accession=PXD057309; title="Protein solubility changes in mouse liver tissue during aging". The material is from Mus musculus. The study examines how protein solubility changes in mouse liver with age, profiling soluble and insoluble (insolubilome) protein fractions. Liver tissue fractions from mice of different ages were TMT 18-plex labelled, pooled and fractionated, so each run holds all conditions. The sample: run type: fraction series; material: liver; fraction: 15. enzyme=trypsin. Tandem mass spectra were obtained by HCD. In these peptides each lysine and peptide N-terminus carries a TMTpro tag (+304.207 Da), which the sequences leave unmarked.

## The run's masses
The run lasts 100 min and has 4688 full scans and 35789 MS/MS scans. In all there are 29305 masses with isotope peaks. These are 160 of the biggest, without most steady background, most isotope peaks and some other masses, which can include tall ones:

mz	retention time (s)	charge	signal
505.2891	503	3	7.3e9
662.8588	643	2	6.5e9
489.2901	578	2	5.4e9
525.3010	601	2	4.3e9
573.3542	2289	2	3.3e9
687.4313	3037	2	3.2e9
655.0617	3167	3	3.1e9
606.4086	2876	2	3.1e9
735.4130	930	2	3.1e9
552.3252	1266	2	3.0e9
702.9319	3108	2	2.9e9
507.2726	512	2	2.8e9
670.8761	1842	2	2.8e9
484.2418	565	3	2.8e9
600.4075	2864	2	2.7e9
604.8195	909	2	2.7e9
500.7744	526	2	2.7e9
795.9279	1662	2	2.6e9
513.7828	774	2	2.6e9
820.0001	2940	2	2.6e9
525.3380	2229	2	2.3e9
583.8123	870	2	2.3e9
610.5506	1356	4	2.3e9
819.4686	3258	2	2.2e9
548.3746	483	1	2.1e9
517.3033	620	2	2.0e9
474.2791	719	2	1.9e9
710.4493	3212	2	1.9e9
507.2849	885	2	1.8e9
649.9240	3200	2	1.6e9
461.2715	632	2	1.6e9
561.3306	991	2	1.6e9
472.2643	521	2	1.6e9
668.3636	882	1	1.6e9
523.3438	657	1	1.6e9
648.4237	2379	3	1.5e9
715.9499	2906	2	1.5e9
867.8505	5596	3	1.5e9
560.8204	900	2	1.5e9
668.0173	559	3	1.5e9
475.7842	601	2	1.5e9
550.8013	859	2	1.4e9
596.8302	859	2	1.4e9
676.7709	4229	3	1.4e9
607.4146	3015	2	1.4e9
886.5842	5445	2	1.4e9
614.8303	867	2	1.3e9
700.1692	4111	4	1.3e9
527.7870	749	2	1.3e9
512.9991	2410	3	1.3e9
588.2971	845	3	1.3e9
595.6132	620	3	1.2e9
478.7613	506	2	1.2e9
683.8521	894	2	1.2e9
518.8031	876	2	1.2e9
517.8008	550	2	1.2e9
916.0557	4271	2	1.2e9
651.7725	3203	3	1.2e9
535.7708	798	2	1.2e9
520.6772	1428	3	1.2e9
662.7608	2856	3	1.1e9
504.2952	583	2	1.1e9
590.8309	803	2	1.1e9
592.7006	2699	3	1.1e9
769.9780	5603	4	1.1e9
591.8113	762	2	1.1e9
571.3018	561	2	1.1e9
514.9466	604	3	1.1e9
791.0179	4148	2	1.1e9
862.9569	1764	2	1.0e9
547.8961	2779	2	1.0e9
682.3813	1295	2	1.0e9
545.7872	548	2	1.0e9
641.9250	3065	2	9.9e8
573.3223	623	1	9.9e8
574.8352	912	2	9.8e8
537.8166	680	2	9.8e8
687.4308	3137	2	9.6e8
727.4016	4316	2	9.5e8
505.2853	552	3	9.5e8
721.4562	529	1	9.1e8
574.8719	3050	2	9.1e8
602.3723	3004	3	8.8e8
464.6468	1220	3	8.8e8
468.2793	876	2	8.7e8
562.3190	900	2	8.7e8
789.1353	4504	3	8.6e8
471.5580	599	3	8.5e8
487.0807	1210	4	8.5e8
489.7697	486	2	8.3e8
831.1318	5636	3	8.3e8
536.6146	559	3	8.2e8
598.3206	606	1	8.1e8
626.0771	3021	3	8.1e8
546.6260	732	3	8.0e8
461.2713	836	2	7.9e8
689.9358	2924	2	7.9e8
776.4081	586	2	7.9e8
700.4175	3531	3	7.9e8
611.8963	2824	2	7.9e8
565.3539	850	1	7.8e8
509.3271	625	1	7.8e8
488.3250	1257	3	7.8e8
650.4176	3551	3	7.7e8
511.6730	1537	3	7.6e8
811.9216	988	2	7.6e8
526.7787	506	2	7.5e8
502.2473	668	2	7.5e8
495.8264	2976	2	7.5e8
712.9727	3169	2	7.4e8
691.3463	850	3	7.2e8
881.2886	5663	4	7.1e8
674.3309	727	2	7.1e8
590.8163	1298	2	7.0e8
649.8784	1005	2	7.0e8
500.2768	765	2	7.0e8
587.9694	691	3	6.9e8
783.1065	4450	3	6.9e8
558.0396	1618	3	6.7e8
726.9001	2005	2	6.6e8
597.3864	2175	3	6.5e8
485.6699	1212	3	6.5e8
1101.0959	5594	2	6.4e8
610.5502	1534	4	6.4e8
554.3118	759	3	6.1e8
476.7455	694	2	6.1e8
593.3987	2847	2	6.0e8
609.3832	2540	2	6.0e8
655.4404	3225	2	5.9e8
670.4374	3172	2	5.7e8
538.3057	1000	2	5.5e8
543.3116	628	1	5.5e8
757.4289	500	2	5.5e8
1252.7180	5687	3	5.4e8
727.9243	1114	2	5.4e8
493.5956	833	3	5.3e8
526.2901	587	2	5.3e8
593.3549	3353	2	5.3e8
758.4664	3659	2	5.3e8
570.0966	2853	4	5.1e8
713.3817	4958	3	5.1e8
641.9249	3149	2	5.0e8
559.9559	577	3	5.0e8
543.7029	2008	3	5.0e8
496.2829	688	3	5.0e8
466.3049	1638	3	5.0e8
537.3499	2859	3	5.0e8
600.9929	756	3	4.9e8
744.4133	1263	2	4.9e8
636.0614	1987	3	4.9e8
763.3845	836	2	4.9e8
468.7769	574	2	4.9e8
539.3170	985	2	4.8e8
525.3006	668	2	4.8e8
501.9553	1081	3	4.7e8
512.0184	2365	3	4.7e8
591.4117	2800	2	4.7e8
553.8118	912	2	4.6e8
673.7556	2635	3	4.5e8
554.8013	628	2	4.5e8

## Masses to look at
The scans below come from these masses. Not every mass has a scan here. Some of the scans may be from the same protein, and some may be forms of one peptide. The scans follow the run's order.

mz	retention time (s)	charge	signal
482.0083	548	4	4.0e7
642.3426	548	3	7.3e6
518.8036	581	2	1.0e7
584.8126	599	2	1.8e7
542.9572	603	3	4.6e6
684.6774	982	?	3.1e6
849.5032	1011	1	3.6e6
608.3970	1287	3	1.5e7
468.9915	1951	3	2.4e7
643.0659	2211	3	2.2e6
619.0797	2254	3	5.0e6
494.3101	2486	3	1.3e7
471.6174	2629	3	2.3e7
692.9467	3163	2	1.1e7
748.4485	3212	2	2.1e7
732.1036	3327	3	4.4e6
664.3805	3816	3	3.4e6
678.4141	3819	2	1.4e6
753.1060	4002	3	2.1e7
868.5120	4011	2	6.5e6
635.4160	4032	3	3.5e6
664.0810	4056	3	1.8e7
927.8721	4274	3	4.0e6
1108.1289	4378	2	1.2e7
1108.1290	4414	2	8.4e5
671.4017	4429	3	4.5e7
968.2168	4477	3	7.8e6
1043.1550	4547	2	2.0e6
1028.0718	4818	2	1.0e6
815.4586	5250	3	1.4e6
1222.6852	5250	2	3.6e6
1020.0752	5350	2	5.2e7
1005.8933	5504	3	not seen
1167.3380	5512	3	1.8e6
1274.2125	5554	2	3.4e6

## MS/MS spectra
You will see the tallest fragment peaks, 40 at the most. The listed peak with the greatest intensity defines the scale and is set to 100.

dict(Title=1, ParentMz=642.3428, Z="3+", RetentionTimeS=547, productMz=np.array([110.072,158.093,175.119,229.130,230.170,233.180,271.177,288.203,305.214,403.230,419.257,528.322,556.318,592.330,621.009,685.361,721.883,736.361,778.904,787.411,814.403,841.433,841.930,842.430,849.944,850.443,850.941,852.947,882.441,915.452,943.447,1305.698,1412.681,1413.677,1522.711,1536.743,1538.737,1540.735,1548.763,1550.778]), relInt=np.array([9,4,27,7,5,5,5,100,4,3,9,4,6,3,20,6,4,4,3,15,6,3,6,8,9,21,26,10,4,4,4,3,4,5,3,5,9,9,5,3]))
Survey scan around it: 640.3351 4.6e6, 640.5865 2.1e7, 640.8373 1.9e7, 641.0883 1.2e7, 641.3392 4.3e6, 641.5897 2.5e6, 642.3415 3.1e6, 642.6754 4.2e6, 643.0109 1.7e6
Fragment ions:
Imm-H	110.072
y1-NH3	158.093
y1	175.119
y2-NH3	271.177
y2	288.203
intact tag	305.214
y3	403.230
b1	419.257
a2	528.322
b2	556.318
prec-CH4SO^3	621.009
b3	685.361
b4	814.403
a5	915.452
b5	943.447
y8-CH4SO	1305.698
Sequence: NHEEEM[Oxidation]KDLR
Confidence: almost certain, 99%

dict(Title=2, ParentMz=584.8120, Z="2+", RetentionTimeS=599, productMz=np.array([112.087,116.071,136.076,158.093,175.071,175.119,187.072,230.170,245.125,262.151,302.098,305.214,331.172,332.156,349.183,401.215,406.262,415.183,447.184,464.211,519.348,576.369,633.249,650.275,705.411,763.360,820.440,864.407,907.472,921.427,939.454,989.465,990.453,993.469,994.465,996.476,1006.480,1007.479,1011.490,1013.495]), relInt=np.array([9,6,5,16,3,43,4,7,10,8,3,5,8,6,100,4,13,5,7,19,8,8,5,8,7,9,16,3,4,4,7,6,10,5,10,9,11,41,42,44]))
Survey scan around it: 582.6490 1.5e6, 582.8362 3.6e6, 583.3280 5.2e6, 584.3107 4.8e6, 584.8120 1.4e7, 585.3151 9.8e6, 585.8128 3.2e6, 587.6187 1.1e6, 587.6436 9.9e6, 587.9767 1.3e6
Fragment ions:
Imm-R-NH3	112.087
y1-NH3	158.093
SS internal	175.071
y1	175.119
GE internal	187.072
y2-NH3	245.125
y2	262.151
GED internal	302.098
intact tag	305.214
y3-H2O	331.172
y3-NH3	332.156
y3	349.183
b1	406.262
LGED internal	415.183
y4-NH3	447.184
y4	464.211
b2	519.348
b3	576.369
y6-NH3	633.249
y6	650.275
b4	705.411
y7	763.360
b5	820.440
b6	907.472
Sequence: TLGEDSSR
Confidence: almost certain, 99%

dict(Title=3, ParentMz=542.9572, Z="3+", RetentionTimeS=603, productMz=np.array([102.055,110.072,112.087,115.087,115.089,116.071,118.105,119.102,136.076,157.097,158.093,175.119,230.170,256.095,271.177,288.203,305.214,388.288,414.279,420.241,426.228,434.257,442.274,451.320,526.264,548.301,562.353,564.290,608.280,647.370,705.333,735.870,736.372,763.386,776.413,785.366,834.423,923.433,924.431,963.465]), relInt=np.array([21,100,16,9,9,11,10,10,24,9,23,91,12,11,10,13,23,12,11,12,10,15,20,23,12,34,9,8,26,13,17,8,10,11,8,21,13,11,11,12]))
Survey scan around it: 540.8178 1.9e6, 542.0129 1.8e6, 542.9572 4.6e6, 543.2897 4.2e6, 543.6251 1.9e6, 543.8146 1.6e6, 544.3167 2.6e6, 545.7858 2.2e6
Fragment ions:
Imm-E	102.055
Imm-R-NH3	112.087
Imm-Y	136.076
y1-NH3	158.093
y1	175.119
intact tag	305.214
y7^2	426.228
b1	434.257
b2	548.301
y4-NH3	564.290
b3	647.370
y6-NH3	763.386
b4	776.413
y7-NH3	834.423
y8-NH3	963.465
Sequence: ENVEAAQSYRR
Confidence: highly likely, 90%

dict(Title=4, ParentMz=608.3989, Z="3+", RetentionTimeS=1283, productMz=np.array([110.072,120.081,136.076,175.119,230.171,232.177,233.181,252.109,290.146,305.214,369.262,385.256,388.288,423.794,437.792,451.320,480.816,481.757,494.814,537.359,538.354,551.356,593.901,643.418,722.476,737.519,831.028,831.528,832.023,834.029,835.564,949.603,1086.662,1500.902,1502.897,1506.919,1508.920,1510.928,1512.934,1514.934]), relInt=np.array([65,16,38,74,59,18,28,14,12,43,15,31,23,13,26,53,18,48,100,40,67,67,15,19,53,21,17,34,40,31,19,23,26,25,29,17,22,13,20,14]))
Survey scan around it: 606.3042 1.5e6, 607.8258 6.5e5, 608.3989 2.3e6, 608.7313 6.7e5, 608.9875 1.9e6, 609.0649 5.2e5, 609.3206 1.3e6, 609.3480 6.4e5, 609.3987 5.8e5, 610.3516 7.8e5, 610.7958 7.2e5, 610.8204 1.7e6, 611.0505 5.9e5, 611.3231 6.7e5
Fragment ions:
Imm-H	110.072
HN internal	252.109
intact tag	305.214
b1^2	369.262
b2^2	437.792
y1	451.320
b3^2	494.814
y2	538.354
b4^2	551.356
b6^2	643.418
y4	722.476
b1	737.519
y5	835.564
y6	949.603
y7	1086.662
Sequence: KHNLLASK
Confidence: almost certain, 99%

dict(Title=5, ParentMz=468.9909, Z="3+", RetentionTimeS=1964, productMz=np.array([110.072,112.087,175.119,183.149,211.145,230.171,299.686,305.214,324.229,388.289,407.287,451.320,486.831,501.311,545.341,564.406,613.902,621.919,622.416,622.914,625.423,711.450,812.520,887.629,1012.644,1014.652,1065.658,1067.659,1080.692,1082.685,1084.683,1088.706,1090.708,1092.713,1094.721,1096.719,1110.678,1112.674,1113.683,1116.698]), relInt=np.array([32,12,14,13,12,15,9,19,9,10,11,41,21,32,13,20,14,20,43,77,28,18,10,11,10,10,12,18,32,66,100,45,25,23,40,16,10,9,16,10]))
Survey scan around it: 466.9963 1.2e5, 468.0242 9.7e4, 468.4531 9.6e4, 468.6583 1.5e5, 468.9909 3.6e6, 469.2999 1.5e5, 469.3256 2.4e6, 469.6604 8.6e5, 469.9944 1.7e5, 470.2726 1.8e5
Fragment ions:
Imm-R-NH3	112.087
b3-NH3^2	299.686
intact tag	305.214
y1	451.320
b2-NH3	501.311
y2	564.406
b4-NH3	711.450
y5	887.629
Sequence: GRPLLLK
Confidence: more likely than not, 65%
Other contenders: PLRGLLK [less likely, 20%]

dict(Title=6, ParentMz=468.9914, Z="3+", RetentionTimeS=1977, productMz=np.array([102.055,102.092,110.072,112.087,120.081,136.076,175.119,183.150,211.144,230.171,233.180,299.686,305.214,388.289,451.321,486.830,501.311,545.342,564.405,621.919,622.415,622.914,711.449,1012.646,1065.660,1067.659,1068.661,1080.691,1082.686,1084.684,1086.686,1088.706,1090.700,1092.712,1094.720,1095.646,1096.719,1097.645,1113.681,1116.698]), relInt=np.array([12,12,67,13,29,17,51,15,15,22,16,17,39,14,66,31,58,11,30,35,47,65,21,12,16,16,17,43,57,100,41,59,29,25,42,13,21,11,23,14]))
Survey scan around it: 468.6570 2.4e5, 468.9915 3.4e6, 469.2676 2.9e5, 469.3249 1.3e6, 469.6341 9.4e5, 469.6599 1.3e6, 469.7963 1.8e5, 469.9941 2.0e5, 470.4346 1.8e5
Fragment ions:
Imm-R-NH3	112.087
b3-NH3^2	299.686
intact tag	305.214
y1	451.321
b2-NH3	501.311
y2	564.405
b4-NH3	711.449
Sequence: GRPLLLK
Confidence: highly likely, 90%

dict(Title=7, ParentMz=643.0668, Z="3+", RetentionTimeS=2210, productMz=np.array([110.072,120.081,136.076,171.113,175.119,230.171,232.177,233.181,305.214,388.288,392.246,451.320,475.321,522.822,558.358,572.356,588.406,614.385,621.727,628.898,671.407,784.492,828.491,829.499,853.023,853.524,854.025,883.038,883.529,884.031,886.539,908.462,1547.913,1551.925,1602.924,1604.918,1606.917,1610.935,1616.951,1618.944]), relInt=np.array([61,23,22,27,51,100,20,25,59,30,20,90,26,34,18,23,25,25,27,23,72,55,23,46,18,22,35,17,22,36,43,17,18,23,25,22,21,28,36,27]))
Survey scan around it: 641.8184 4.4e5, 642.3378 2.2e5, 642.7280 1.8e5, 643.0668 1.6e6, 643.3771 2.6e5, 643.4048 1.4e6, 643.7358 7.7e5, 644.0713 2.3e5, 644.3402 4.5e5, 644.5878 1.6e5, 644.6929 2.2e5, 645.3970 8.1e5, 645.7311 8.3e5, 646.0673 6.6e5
Fragment ions:
Imm-Y	136.076
intact tag	305.214
b1	392.246
y1	451.320
b4^2	522.822
b5^2	572.356
y2	614.385
b6^2	628.898
y3	671.407
y4	784.492
Sequence: SGKYVLGYK
Confidence: almost certain, 99%

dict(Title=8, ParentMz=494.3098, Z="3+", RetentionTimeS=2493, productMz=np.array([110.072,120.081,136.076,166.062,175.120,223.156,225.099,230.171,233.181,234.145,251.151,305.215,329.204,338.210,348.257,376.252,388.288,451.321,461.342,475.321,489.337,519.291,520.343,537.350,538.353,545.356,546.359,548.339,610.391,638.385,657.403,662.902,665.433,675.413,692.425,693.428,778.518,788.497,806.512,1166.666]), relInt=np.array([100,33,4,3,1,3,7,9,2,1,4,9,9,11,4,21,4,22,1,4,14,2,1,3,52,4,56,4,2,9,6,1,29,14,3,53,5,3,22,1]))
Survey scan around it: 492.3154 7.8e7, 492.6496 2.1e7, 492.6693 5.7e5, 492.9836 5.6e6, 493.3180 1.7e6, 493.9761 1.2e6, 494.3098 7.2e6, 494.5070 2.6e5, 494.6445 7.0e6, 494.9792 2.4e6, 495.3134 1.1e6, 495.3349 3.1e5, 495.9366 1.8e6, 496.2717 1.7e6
Fragment ions:
Imm-H	110.072
Imm-F	120.081
LH-CO internal	223.156
HS internal	225.099
LH internal	251.151
intact tag	305.215
y3-H2O^2	329.204
y3^2	338.210
a1	348.257
b1	376.252
y1	451.321
a2	461.342
b2	489.337
y2-H2O	520.343
y2	538.353
b3	546.359
y3-H2O	657.403
a4	665.433
y3	675.413
b4	693.428
a5	778.518
y4	788.497
b5	806.512
Sequence: ALGFLHSK
Confidence: almost certain, 99%

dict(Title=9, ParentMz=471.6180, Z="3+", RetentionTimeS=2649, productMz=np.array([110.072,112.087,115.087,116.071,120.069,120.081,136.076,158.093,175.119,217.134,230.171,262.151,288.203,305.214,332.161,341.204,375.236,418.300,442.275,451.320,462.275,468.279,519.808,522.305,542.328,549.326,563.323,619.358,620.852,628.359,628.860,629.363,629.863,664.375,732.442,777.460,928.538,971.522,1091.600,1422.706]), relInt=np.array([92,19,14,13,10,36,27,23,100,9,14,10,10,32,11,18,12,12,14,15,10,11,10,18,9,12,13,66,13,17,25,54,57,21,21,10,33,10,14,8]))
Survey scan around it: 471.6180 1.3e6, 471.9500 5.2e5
Fragment ions:
Imm-R-NH3	112.087
Imm-F	120.081
Imm-Y	136.076
y1-NH3	158.093
y1	175.119
y2	288.203
intact tag	305.214
PFS internal	332.161
b3^2	341.204
y3	375.236
b1	468.279
b6^2	519.808
y4	522.305
b7^2	563.323
y5	619.358
b3-NH3	664.375
y6	732.442
b4-NH3	777.460
y8-NH3	928.538
Sequence: YGRLPFSIR
Confidence: almost certain, 99%

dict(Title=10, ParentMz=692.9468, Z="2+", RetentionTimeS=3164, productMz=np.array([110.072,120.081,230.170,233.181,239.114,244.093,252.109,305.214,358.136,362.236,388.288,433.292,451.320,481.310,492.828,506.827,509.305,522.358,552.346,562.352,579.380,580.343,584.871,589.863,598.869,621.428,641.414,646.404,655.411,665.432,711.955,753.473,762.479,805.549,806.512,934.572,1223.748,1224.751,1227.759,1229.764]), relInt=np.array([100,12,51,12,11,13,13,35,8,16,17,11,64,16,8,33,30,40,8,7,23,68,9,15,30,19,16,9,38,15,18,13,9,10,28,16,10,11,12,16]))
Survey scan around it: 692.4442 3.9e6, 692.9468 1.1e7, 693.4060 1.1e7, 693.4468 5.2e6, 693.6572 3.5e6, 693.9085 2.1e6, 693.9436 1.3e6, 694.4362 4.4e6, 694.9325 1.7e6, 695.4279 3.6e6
Fragment ions:
Imm-F	120.081
intact tag	305.214
b1	362.236
y1	451.320
a2	481.310
b2	509.305
a3	552.346
y2-NH3	562.352
y2	579.380
b3	580.343
y4	805.549
b5	806.512
b6	934.572
Sequence: GFALLQK
Confidence: highly likely, 95%

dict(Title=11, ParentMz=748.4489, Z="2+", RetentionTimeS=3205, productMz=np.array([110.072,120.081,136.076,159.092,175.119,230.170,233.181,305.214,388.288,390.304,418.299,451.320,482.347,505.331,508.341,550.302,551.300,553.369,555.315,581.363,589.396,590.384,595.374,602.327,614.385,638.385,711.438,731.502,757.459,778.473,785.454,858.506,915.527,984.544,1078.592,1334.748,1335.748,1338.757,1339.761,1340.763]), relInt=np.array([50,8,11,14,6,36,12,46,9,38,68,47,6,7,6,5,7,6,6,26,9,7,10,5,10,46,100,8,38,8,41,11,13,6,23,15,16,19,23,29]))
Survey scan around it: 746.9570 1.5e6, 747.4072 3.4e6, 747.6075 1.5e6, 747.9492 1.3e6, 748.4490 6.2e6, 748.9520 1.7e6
Fragment ions:
Imm-F	120.081
Imm-Y	136.076
intact tag	305.214
a1	390.304
b1	418.299
y1	451.320
a2	553.369
b2	581.363
y2	614.385
b3	638.385
y3	711.438
a4	757.459
b4	785.454
y4	858.506
y5	915.527
y6	1078.592
Sequence: LYGFPYK
Confidence: almost certain, 99%

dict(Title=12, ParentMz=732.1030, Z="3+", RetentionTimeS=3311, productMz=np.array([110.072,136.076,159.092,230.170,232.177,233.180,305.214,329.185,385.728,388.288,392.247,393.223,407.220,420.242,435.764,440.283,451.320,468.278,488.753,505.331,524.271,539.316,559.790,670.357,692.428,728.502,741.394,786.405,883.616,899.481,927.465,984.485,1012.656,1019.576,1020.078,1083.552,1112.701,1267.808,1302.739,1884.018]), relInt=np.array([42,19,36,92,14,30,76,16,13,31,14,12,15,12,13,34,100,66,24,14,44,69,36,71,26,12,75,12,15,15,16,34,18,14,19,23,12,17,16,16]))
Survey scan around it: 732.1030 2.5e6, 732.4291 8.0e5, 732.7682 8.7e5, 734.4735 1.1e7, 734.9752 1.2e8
Fragment ions:
Imm-Y	136.076
Imm-W	159.092
intact tag	305.214
a1	440.283
y1	451.320
b1	468.278
b2	539.316
b3	670.357
b4	741.394
y2	883.616
b5	927.465
b6	984.485
y3	1012.656
b7	1083.552
y6	1267.808
Sequence: YAMAWGVVEKK
Confidence: almost certain, 99%

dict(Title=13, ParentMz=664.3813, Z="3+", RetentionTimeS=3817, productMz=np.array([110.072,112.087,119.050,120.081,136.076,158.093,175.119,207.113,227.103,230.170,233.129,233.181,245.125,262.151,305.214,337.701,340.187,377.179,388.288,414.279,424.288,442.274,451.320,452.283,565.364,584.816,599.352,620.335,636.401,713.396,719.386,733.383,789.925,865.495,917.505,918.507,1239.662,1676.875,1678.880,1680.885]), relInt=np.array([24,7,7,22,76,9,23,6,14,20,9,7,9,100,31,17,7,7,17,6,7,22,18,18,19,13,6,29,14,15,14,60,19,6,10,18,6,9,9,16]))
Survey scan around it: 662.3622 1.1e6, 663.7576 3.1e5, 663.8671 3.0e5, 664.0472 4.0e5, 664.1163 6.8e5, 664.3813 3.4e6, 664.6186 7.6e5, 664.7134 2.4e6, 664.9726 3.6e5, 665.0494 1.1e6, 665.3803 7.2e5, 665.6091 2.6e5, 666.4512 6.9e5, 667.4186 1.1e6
Fragment ions:
Imm-R-NH3	112.087
Imm-F	120.081
y1-NH3	158.093
y1	175.119
y2-NH3	245.125
y2	262.151
intact tag	305.214
y3	377.179
a1	424.288
b1	452.283
b2	599.352
b3	713.396
b9^2	865.495
Sequence: FFNLNKLEDSR
Confidence: almost certain, 99%

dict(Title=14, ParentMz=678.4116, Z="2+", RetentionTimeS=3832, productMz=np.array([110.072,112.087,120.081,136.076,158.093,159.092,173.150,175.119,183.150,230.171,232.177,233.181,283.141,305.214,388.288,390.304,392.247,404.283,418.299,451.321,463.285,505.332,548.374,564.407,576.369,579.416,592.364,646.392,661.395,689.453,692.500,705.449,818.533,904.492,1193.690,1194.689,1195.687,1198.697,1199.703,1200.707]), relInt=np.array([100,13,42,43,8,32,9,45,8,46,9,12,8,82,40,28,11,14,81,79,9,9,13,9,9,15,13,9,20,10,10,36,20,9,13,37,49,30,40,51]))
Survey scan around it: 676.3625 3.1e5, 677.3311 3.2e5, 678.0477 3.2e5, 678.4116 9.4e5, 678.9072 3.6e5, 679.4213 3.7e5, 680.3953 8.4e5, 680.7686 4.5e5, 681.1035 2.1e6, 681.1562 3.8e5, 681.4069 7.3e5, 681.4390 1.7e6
Fragment ions:
Imm-R-NH3	112.087
Imm-Y	136.076
y1-NH3	158.093
y1	175.119
intact tag	305.214
b1	392.247
b2	505.332
b3	592.364
b4	705.449
b5	818.533
Sequence: SLSLILYSR
Confidence: highly likely, 90%

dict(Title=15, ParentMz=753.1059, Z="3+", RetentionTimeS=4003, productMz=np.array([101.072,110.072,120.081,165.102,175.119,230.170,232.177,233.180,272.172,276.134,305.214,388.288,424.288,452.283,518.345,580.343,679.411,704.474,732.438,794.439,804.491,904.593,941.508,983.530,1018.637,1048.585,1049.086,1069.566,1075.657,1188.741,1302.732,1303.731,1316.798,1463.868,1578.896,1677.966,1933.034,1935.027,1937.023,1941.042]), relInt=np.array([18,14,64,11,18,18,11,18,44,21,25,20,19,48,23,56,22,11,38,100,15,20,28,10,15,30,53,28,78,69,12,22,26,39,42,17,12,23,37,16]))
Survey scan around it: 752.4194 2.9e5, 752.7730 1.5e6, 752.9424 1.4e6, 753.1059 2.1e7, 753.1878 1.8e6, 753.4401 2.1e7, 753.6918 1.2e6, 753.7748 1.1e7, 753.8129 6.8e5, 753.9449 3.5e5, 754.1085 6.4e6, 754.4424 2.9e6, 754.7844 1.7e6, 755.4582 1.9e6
Fragment ions:
Imm-Q	101.072
Imm-F	120.081
y1	175.119
y2	272.172
FQ internal	276.134
intact tag	305.214
a1	424.288
b1	452.283
b2	580.343
b3	679.411
y3	704.474
y10^2	732.438
b4	794.439
y5	904.593
b5	941.508
y6	1018.637
b6	1069.566
y7	1075.657
y8	1188.741
y9	1316.798
y10	1463.868
y11	1578.896
y12	1677.966
Sequence: FQVDFQLGNSLKPR
Confidence: almost certain, 99%

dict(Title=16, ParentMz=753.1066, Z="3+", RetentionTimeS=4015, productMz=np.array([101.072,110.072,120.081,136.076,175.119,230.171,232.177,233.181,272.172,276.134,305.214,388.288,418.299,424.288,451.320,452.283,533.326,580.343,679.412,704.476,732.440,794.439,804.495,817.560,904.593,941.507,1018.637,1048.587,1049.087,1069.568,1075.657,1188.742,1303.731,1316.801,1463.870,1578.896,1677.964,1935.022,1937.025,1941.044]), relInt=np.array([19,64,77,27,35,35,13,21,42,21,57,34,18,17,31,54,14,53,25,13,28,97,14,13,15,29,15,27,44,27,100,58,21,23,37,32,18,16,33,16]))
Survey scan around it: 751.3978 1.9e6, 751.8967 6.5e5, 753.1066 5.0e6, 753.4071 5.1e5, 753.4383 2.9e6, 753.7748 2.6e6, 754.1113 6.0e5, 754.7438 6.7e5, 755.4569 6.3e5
The same precursor as scan 15 and at about the same time. Recurring here: scan 15's y6, y7, y8, y9, y10, y10^2, y11 and y12.
Fragment ions:
Imm-Q	101.072
Imm-F	120.081
y1	175.119
y2	272.172
FQ internal	276.134
intact tag	305.214
a1	424.288
b1	452.283
b2	580.343
b3	679.412
y3	704.476
y10^2	732.440
b4	794.439
y4	817.560
y5	904.593
b5	941.507
y6	1018.637
b6	1069.568
y7	1075.657
y8	1188.742
y9	1316.801
y10	1463.870
y11	1578.896
y12	1677.964
Sequence: FQVDFQLGNSLKPR
Confidence: almost certain, 99%

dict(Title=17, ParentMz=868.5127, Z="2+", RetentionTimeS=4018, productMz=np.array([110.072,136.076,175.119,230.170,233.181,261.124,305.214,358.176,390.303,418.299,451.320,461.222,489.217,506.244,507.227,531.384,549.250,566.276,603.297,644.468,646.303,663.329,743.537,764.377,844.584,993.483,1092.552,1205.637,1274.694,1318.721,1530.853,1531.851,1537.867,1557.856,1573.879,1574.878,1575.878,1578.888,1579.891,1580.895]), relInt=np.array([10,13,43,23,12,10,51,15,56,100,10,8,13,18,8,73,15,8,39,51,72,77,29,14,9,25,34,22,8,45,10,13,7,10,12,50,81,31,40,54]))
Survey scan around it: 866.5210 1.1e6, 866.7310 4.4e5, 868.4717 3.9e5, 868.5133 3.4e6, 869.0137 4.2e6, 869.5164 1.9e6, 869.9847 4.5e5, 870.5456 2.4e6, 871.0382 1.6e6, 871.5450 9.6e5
Fragment ions:
Imm-Y	136.076
y1	175.119
PY internal	261.124
intact tag	305.214
PPY internal	358.176
a1	390.303
b1	418.299
PPYM internal	489.217
b2	531.384
y4-NH3	549.250
y4	566.276
b3	644.468
y5-NH3	646.303
y5	663.329
b4	743.537
y6	764.377
b5	844.584
y8	993.483
y9	1092.552
y10	1205.637
y11	1318.721
Sequence: ILIVTQTPPYMR
Confidence: almost certain, 99%

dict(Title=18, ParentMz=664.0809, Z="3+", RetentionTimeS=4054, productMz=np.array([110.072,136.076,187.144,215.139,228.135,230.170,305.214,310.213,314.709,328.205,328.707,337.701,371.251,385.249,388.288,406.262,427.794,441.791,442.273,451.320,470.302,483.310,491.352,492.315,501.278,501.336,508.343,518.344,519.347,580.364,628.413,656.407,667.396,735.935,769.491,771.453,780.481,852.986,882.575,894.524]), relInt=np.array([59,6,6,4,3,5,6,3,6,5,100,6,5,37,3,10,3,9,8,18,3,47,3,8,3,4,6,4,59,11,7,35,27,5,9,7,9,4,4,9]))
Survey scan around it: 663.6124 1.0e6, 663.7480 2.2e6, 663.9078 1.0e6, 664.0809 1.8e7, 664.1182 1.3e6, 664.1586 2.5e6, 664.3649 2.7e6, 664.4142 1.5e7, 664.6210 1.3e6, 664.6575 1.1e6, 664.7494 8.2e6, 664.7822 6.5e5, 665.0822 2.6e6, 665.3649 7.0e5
Fragment ions:
Imm-H	110.072
LT-CO internal	187.144
LT internal	215.139
LN internal	228.135
intact tag	305.214
b3^2	328.707
b4^2	385.249
b1	406.262
b5^2	441.791
y1	451.320
b6-H2O^2	483.310
a2	491.352
b6^2	492.315
b2-H2O	501.336
b2	519.347
y2	580.364
a3	628.413
b3	656.407
y3	667.396
b4	769.491
y4	780.481
b5	882.575
y5	894.524
Sequence: TLHLLTLNLSEK
Confidence: almost certain, 99%

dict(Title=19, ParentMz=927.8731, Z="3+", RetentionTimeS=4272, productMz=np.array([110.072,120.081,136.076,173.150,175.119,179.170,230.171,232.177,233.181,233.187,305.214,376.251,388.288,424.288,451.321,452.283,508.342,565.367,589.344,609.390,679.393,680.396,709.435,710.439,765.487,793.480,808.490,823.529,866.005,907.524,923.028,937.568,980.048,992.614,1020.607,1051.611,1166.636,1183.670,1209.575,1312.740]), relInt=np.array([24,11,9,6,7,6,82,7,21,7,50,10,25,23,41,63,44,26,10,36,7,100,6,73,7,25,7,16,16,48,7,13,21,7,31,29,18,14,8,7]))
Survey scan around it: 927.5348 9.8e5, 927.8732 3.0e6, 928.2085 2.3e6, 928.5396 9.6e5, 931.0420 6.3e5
Fragment ions:
Imm-F	120.081
Imm-Y	136.076
intact tag	305.214
a1	424.288
y1	451.321
b1	452.283
y2	508.342
b2	565.367
y3	609.390
b3	680.396
y4	710.439
a4	765.487
b4	793.480
b8^2	808.490
y5	823.529
b9^2	866.005
b5	907.524
b10^2	923.028
y6	937.568
b11^2	980.048
a6	992.614
b6	1020.607
y7	1051.611
y8	1166.636
b7	1183.670
Sequence: FLDINLYKDNNITTGK
Confidence: almost certain, 99%

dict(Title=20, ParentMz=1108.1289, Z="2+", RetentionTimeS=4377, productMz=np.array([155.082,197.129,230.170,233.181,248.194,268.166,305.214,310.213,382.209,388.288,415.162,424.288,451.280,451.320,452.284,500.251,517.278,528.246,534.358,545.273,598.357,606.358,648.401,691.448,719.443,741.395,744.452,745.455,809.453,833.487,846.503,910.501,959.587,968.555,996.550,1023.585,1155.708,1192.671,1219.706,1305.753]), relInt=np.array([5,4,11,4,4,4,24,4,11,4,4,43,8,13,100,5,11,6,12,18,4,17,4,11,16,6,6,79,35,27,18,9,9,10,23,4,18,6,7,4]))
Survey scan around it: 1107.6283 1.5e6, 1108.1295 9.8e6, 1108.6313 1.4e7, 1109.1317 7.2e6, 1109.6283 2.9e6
Fragment ions:
PG internal	155.082
PV internal	197.129
PGI internal	268.166
intact tag	305.214
PVL internal	310.213
PGIN internal	382.209
a1	424.288
y1	451.320
b1	452.284
y2-CH4SO	534.358
PGINY internal	545.273
y2	598.357
b3	606.358
y3-CH4SO	648.401
a4	691.448
b4	719.443
y4-CH4SO	745.455
y4	809.453
b5	833.487
y5-CH4SO	846.503
y5	910.501
y6-CH4SO	959.587
a6	968.555
b6	996.550
y6	1023.585
y8-CH4SO	1155.708
b8	1192.671
y8	1219.706
b9	1305.753
Sequence: FPGINYPVLTPNM[Oxidation]K
Confidence: almost certain, 99%

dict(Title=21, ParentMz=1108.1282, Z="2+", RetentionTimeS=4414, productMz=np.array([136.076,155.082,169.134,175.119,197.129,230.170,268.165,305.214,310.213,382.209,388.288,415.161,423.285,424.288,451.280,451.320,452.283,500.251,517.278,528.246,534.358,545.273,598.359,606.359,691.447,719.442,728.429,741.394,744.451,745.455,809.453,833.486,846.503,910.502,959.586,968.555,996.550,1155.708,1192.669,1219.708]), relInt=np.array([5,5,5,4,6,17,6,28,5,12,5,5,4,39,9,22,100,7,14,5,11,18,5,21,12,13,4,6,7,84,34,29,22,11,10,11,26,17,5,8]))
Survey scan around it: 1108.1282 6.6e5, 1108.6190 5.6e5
The same precursor as scan 20. The peaks in common include that scan's b5, b6, b8, y1, y2, y4, y5 and y8.
Fragment ions:
Imm-Y	136.076
PG internal	155.082
PV-CO internal	169.134
PV internal	197.129
PGI internal	268.165
intact tag	305.214
PVL internal	310.213
PGIN internal	382.209
a1	424.288
y1	451.320
b1	452.283
y2-CH4SO	534.358
PGINY internal	545.273
y2	598.359
b3	606.359
a4	691.447
b4	719.442
y4-CH4SO	745.455
y4	809.453
b5	833.486
y5-CH4SO	846.503
y5	910.502
y6-CH4SO	959.586
a6	968.555
b6	996.550
y8-CH4SO	1155.708
b8	1192.669
y8	1219.708
Sequence: FPGINYPVLTPNM[Oxidation]K
Confidence: almost certain, 99%

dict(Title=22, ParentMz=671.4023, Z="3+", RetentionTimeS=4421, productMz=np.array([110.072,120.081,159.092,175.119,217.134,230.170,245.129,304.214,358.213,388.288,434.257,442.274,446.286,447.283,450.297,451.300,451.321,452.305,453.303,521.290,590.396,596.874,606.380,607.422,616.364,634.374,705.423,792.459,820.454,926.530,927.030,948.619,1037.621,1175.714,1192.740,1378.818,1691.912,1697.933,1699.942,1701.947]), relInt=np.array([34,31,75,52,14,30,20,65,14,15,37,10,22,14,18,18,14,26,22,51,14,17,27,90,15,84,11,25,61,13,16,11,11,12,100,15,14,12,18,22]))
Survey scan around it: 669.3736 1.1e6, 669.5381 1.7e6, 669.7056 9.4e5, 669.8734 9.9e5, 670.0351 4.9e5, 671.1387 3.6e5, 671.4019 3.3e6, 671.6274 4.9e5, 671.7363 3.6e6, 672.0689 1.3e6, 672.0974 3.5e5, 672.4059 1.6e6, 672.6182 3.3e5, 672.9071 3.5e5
Fragment ions:
Imm-F	120.081
Imm-W	159.092
y1	175.119
PF-CO internal	217.134
PF internal	245.129
y2^2	304.214
PFL internal	358.213
b1	434.257
b2	521.290
y2-NH3	590.396
y7^2	596.874
a3	606.380
y2	607.422
b3-H2O	616.364
b3	634.374
y3-NH3	705.423
a4	792.459
b4	820.454
y5	948.619
y7-NH3	1175.714
y7	1192.740
y8	1378.818
Sequence: ESLWPFLIDKR
Confidence: almost certain, 99%

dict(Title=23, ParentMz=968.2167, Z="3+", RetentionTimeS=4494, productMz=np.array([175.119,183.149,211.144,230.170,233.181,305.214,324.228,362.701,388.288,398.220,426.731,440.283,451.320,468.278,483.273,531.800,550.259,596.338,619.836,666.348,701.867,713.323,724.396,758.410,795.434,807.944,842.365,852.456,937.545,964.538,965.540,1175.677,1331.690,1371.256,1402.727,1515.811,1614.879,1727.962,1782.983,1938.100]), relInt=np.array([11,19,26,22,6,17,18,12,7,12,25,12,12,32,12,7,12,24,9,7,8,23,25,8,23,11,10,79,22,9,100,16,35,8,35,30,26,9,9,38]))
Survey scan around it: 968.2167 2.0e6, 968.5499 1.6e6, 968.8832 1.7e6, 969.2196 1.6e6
Fragment ions:
y1	175.119
LP-CO internal	183.149
LP internal	211.144
intact tag	305.214
LPL internal	324.228
a1	440.283
b1	468.278
y6	550.259
b2	596.338
y10^2	666.348
y11^2	701.867
y7	713.323
b3	724.396
y12^2	758.410
b4	795.434
y13^2	807.944
y8	842.365
b5	852.456
a6	937.545
b6	965.540
b8	1175.677
y10	1331.690
y11	1402.727
y12	1515.811
y13	1614.879
y14	1727.962
y16	1938.100
Sequence: YQQAGLPLIVLAGKEYGSGSSR
Confidence: almost certain, 99%

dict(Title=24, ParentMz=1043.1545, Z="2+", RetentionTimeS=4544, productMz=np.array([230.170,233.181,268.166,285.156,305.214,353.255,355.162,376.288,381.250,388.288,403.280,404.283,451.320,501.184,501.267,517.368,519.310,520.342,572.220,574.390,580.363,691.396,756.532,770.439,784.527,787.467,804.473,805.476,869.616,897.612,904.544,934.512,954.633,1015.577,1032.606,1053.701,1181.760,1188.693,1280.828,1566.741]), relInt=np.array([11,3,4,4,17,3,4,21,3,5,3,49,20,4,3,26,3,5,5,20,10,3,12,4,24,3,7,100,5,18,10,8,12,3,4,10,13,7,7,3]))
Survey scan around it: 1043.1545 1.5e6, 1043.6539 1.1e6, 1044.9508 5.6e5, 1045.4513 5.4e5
Fragment ions:
LGP internal	268.166
GVQ internal	285.156
intact tag	305.214
PQE internal	355.162
a1	376.288
LGPL internal	381.250
b1	404.283
y1	451.320
b2	517.368
b3	574.390
y2	580.363
y3-NH3	691.396
a5	756.532
b5	784.527
y4-H2O	787.467
y4	805.476
a6	869.616
b6	897.612
y5	904.544
b7	954.633
y6-NH3	1015.577
y6	1032.606
b8	1053.701
b9	1181.760
y8	1188.693
b10	1280.828
Sequence: VLGPLIGVQVPQEK
Confidence: almost certain, 99%

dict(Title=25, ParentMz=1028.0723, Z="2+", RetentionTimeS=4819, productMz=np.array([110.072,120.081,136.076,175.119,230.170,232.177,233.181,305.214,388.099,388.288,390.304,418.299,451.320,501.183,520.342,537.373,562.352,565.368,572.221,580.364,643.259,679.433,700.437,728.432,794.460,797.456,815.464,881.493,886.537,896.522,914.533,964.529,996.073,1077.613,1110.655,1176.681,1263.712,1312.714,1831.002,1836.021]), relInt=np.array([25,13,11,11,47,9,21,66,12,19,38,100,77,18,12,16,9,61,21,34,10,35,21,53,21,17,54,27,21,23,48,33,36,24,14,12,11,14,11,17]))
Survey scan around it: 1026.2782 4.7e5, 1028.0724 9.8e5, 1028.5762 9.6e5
Fragment ions:
Imm-F	120.081
Imm-Y	136.076
intact tag	305.214
a1	390.304
b1	418.299
y1	451.320
a2	537.373
y2-H2O	562.352
b2	565.368
y2	580.364
y3	679.433
a3	700.437
b3	728.432
y4	794.460
b4-H2O	797.456
b4	815.464
y5	881.493
a5	886.537
b5-H2O	896.522
b5	914.533
y6-CH4SO	964.529
prec-CH4SO^2	996.073
y7-CH4SO	1077.613
b7-CH4SO	1110.655
y8-CH4SO	1176.681
y9-CH4SO	1263.712
b9-CH4SO	1312.714
Sequence: LFYSVLM[Oxidation]SDVEK
Confidence: almost certain, 99%

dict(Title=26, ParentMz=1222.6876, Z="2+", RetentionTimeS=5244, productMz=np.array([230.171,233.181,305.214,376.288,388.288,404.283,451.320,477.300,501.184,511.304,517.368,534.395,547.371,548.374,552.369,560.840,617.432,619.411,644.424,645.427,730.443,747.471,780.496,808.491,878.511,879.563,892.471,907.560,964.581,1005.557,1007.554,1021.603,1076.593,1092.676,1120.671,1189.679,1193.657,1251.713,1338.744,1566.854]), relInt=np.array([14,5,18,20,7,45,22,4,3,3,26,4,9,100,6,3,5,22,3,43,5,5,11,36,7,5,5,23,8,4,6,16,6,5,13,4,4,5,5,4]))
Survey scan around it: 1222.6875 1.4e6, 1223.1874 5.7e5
Fragment ions:
intact tag	305.214
a1	376.288
b1	404.283
y1	451.320
b2	517.368
y2	548.374
a3	617.432
y3	619.411
b3	645.427
y4-NH3	730.443
y4	747.471
a4	780.496
b4	808.491
y5	878.511
a5	879.563
b5	907.560
b6	964.581
y6	1007.554
b7	1021.603
a8	1092.676
b8	1120.671
y8	1193.657
b9	1251.713
b10	1338.744
b12	1566.854
Sequence: VLQYVGGVMSVEMQAPK
Confidence: almost certain, 99%

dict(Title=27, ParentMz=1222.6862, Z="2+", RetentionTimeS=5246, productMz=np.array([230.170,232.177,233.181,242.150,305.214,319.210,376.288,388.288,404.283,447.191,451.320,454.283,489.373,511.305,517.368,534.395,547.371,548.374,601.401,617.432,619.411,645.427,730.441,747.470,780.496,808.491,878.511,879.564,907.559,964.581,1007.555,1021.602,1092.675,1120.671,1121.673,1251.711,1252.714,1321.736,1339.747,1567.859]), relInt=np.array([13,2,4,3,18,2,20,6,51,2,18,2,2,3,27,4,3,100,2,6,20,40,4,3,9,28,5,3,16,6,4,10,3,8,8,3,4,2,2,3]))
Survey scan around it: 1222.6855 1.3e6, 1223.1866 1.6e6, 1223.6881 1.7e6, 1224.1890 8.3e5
The same precursor as scan 26 and at about the same time. Shared peaks include scan 26's b8, b9, y1, y2, y3, y4, y5 and y6.
Fragment ions:
LQ internal	242.150
intact tag	305.214
a1	376.288
b1	404.283
MSVE internal	447.191
y1	451.320
a2	489.373
b2	517.368
y2	548.374
y3-H2O	601.401
a3	617.432
y3	619.411
b3	645.427
y4-NH3	730.441
y4	747.470
a4	780.496
b4	808.491
y5	878.511
a5	879.564
b5	907.559
b6	964.581
y6	1007.555
b7	1021.602
a8	1092.675
b8	1120.671
b8+i	1121.673
b9	1251.711
b9+i	1252.714
Sequence: VLQYVGGVMSVEMQAPK
Confidence: almost certain, 99%

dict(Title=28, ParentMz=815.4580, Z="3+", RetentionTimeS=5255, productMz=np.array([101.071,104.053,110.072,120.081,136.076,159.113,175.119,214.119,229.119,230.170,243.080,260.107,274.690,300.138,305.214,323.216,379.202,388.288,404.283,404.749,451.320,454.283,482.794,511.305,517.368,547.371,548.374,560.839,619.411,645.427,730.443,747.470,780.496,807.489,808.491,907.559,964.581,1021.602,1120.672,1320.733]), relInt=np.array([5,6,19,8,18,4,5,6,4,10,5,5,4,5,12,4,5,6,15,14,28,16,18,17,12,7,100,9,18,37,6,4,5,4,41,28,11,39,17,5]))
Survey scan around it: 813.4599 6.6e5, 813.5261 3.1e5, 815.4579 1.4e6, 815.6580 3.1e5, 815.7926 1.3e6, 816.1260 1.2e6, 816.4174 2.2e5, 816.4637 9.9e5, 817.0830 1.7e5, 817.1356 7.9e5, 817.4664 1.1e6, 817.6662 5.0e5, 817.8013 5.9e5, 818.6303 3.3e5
Same neutral mass as scan 27, in a different charge state and at about the same time. The peaks in common include scan 27's b5, b6, b7, b8, y1, y2, y3 and y4.
Fragment ions:
Imm-Q	101.071
Imm-M	104.053
Imm-Y	136.076
VGG internal	214.119
VE internal	229.119
MQ internal	260.107
y2^2	274.690
intact tag	305.214
b1	404.283
y1	451.320
b2	517.368
y2	548.374
y3	619.411
b3	645.427
y4-NH3	730.443
y4	747.470
a4	780.496
b4	808.491
b5	907.559
b6	964.581
b7	1021.602
b8	1120.672
b10-H2O	1320.733
Sequence: VLQYVGGVMSVEMQAPK
Confidence: almost certain, 99%

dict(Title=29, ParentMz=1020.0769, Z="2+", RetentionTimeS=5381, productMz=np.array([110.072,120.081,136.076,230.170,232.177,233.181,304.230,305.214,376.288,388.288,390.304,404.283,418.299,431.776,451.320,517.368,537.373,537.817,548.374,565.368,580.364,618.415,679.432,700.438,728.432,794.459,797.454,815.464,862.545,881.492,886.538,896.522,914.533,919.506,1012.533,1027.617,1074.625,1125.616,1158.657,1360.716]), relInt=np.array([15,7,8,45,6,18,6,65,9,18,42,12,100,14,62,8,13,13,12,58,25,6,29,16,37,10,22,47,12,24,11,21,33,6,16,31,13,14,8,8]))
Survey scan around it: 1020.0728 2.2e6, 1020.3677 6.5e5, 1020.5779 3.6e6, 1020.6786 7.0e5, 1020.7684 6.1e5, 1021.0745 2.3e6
Against scan 25, the neutral mass is about 15.99 Da lighter. Recurring here: scan 25's b3, b4, b5, y1, y2, y3, y4 and y5.
Fragment ions:
Imm-F	120.081
Imm-Y	136.076
intact tag	305.214
a1	390.304
b1	418.299
y1	451.320
a2	537.373
b2	565.368
y2	580.364
y3	679.432
a3	700.438
b3	728.432
y4	794.459
b4-H2O	797.454
b4	815.464
y5	881.492
a5	886.538
b5-H2O	896.522
b5	914.533
y6	1012.533
b6	1027.617
y7	1125.616
b7	1158.657
b9	1360.716
Sequence: LFYSVLMSDVEK
Confidence: almost certain, 99%

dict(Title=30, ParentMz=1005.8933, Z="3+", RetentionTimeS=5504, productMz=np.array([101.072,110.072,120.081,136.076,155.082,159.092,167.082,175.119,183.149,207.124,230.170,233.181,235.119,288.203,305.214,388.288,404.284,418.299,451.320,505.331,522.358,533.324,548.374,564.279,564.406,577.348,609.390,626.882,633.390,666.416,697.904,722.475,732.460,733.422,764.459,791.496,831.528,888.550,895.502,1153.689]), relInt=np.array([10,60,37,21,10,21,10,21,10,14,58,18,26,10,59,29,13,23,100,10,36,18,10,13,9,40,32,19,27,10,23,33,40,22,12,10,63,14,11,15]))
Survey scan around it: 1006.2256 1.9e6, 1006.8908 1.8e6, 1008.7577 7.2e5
Fragment ions:
Imm-Q	101.072
Imm-H	110.072
Imm-W	159.092
PH-CO internal	207.124
PH internal	235.119
intact tag	305.214
y1	451.320
b2	505.331
y2	522.358
b7^2	533.324
PHITD internal	564.279
b3	633.390
b10^2	697.904
b4	732.460
b11^2	733.422
y4	764.459
b5	831.528
y5	895.502
Sequence: TVQVVPHITDAIQEWVMNQAK
Confidence: almost certain, 98%

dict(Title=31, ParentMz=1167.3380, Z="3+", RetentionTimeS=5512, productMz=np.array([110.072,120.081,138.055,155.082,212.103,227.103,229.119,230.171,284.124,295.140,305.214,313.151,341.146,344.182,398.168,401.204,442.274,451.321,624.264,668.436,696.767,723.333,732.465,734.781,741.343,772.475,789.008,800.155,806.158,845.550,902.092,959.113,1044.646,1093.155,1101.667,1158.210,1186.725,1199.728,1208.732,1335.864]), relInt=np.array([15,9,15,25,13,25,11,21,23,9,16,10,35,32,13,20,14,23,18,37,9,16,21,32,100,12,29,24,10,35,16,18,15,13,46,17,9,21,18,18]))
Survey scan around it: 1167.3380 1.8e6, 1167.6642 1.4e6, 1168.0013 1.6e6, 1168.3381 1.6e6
Fragment ions:
PG internal	155.082
PGG internal	212.103
PE internal	227.103
y2-H2O	229.119
EGP internal	284.124
intact tag	305.214
PGGE internal	341.146
y3	344.182
PGGEG internal	398.168
y4	401.204
b6^2	668.436
y8-H2O	723.333
b7^2	732.465
y8	741.343
b8^2	789.008
b9^2	845.550
b10^2	902.092
b11^2	959.113
b13^2	1044.646
b14-NH3^2	1093.155
b14^2	1101.667
b15^2	1158.210
b16-H2O^2	1199.728
b16^2	1208.732
b6	1335.864
Sequence: RITKLDQILLNGNNITMLVPGGEGPEV
Confidence: almost certain, 99%

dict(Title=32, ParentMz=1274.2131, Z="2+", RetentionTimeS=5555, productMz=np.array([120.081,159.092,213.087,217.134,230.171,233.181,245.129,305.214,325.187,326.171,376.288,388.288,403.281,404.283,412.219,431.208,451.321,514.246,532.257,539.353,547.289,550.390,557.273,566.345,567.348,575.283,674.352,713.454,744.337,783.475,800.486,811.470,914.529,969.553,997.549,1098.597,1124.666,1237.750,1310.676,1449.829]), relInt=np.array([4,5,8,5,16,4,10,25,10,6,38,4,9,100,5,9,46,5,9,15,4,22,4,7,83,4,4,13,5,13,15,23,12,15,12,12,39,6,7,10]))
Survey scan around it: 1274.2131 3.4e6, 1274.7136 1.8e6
Fragment ions:
Imm-F	120.081
Imm-W	159.092
PD internal	213.087
PF-CO internal	217.134
PF internal	245.129
intact tag	305.214
PLN internal	325.187
PDI internal	326.171
a1	376.288
b1	404.283
PLNS internal	412.219
PFW internal	431.208
y1	451.321
PFWT internal	532.257
a2	539.353
y2	550.390
b2	567.348
PLNSY internal	575.283
PLNSYV internal	674.352
y3	713.454
PFWTPD internal	744.337
a4	783.475
y4	800.486
b4	811.470
y5	914.529
a5	969.553
b5	997.549
b6	1098.597
y7	1124.666
y8	1237.750
b8	1310.676
y10	1449.829
Sequence: VYPFWTPDIPLNSYVK
Confidence: almost certain, 99%

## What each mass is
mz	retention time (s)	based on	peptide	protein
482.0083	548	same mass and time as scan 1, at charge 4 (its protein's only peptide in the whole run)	NHEEEM[Oxidation]KDLR	KRT10 of Homo sapiens (or a close relative), a contaminant (rests on one peptide)
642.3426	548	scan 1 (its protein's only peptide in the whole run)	NHEEEM[Oxidation]KDLR	KRT10 of Homo sapiens (or a close relative), a contaminant (rests on one peptide)
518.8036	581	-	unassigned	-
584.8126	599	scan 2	TLGEDSSR	Serpinb6b
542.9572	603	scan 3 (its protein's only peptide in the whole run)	ENVEAAQSYRR	Crlf3 (rests on one peptide)
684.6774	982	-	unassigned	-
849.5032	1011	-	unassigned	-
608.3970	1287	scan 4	KHNLLASK	Sptbn1
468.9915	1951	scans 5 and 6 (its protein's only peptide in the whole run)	GRPLLLK	Sema4g (rests on one peptide)
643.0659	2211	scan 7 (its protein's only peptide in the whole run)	SGKYVLGYK	Rpl30 (rests on one peptide)
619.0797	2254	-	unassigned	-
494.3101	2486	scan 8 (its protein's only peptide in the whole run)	ALGFLHSK	Ints12 (rests on one peptide)
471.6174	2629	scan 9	YGRLPFSIR	Aco1
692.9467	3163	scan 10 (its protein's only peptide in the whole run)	GFALLQK	Gpatch11 (rests on one peptide)
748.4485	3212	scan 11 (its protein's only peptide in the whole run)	LYGFPYK	Dync1li1 (rests on one peptide)
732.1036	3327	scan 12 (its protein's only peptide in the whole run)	YAMAWGVVEKK	Lactb (rests on one peptide)
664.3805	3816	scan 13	FFNLNKLEDSR	Aco1
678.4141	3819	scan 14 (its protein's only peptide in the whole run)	SLSLILYSR	Gc (rests on one peptide)
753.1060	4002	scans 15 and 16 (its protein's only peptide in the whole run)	FQVDFQLGNSLKPR	Lgals8 (rests on one peptide)
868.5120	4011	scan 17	ILIVTQTPPYMR	Larp1
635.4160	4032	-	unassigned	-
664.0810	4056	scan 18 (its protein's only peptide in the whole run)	TLHLLTLNLSEK	Fez2 (rests on one peptide)
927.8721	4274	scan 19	FLDINLYKDNNITTGK	Ctps2
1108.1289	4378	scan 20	FPGINYPVLTPNM[Oxidation]K	Hmgcl
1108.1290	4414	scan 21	FPGINYPVLTPNM[Oxidation]K	Hmgcl
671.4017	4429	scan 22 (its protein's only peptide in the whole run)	ESLWPFLIDKR	Mat2b (rests on one peptide)
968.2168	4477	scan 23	YQQAGLPLIVLAGKEYGSGSSR	Aco1
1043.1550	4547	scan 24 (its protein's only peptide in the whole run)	VLGPLIGVQVPQEK	Gstt2 (rests on one peptide)
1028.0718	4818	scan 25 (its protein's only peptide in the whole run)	LFYSVLM[Oxidation]SDVEK	Me1 (rests on one peptide)
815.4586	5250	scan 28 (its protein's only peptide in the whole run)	VLQYVGGVMSVEMQAPK	Fggy (rests on one peptide)
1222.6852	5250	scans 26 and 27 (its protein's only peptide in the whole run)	VLQYVGGVMSVEMQAPK	Fggy (rests on one peptide)
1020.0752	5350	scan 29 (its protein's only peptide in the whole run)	LFYSVLMSDVEK	Me1 (rests on one peptide)
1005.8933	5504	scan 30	TVQVVPHITDAIQEWVMNQAK	Ctps2
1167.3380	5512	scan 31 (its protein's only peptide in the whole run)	RITKLDQILLNGNNITMLVPGGEGPEV	Lsm5 (rests on one peptide)
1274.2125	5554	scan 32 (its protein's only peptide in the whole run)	VYPFWTPDIPLNSYVK	Ttc38 (rests on one peptide)

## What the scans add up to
- Scans 9, 13 and 23: 3 peptides of Cytoplasmic aconitate hydratase (Aco1, P28271). These scans cover residues 21-40 and 759-780 of its 889 residues.
- Scans 19 and 30: 2 peptides of CTP synthase 2 (Ctps2, P70303). These scans cover residues 77-92 and 110-130 of its 586 residues.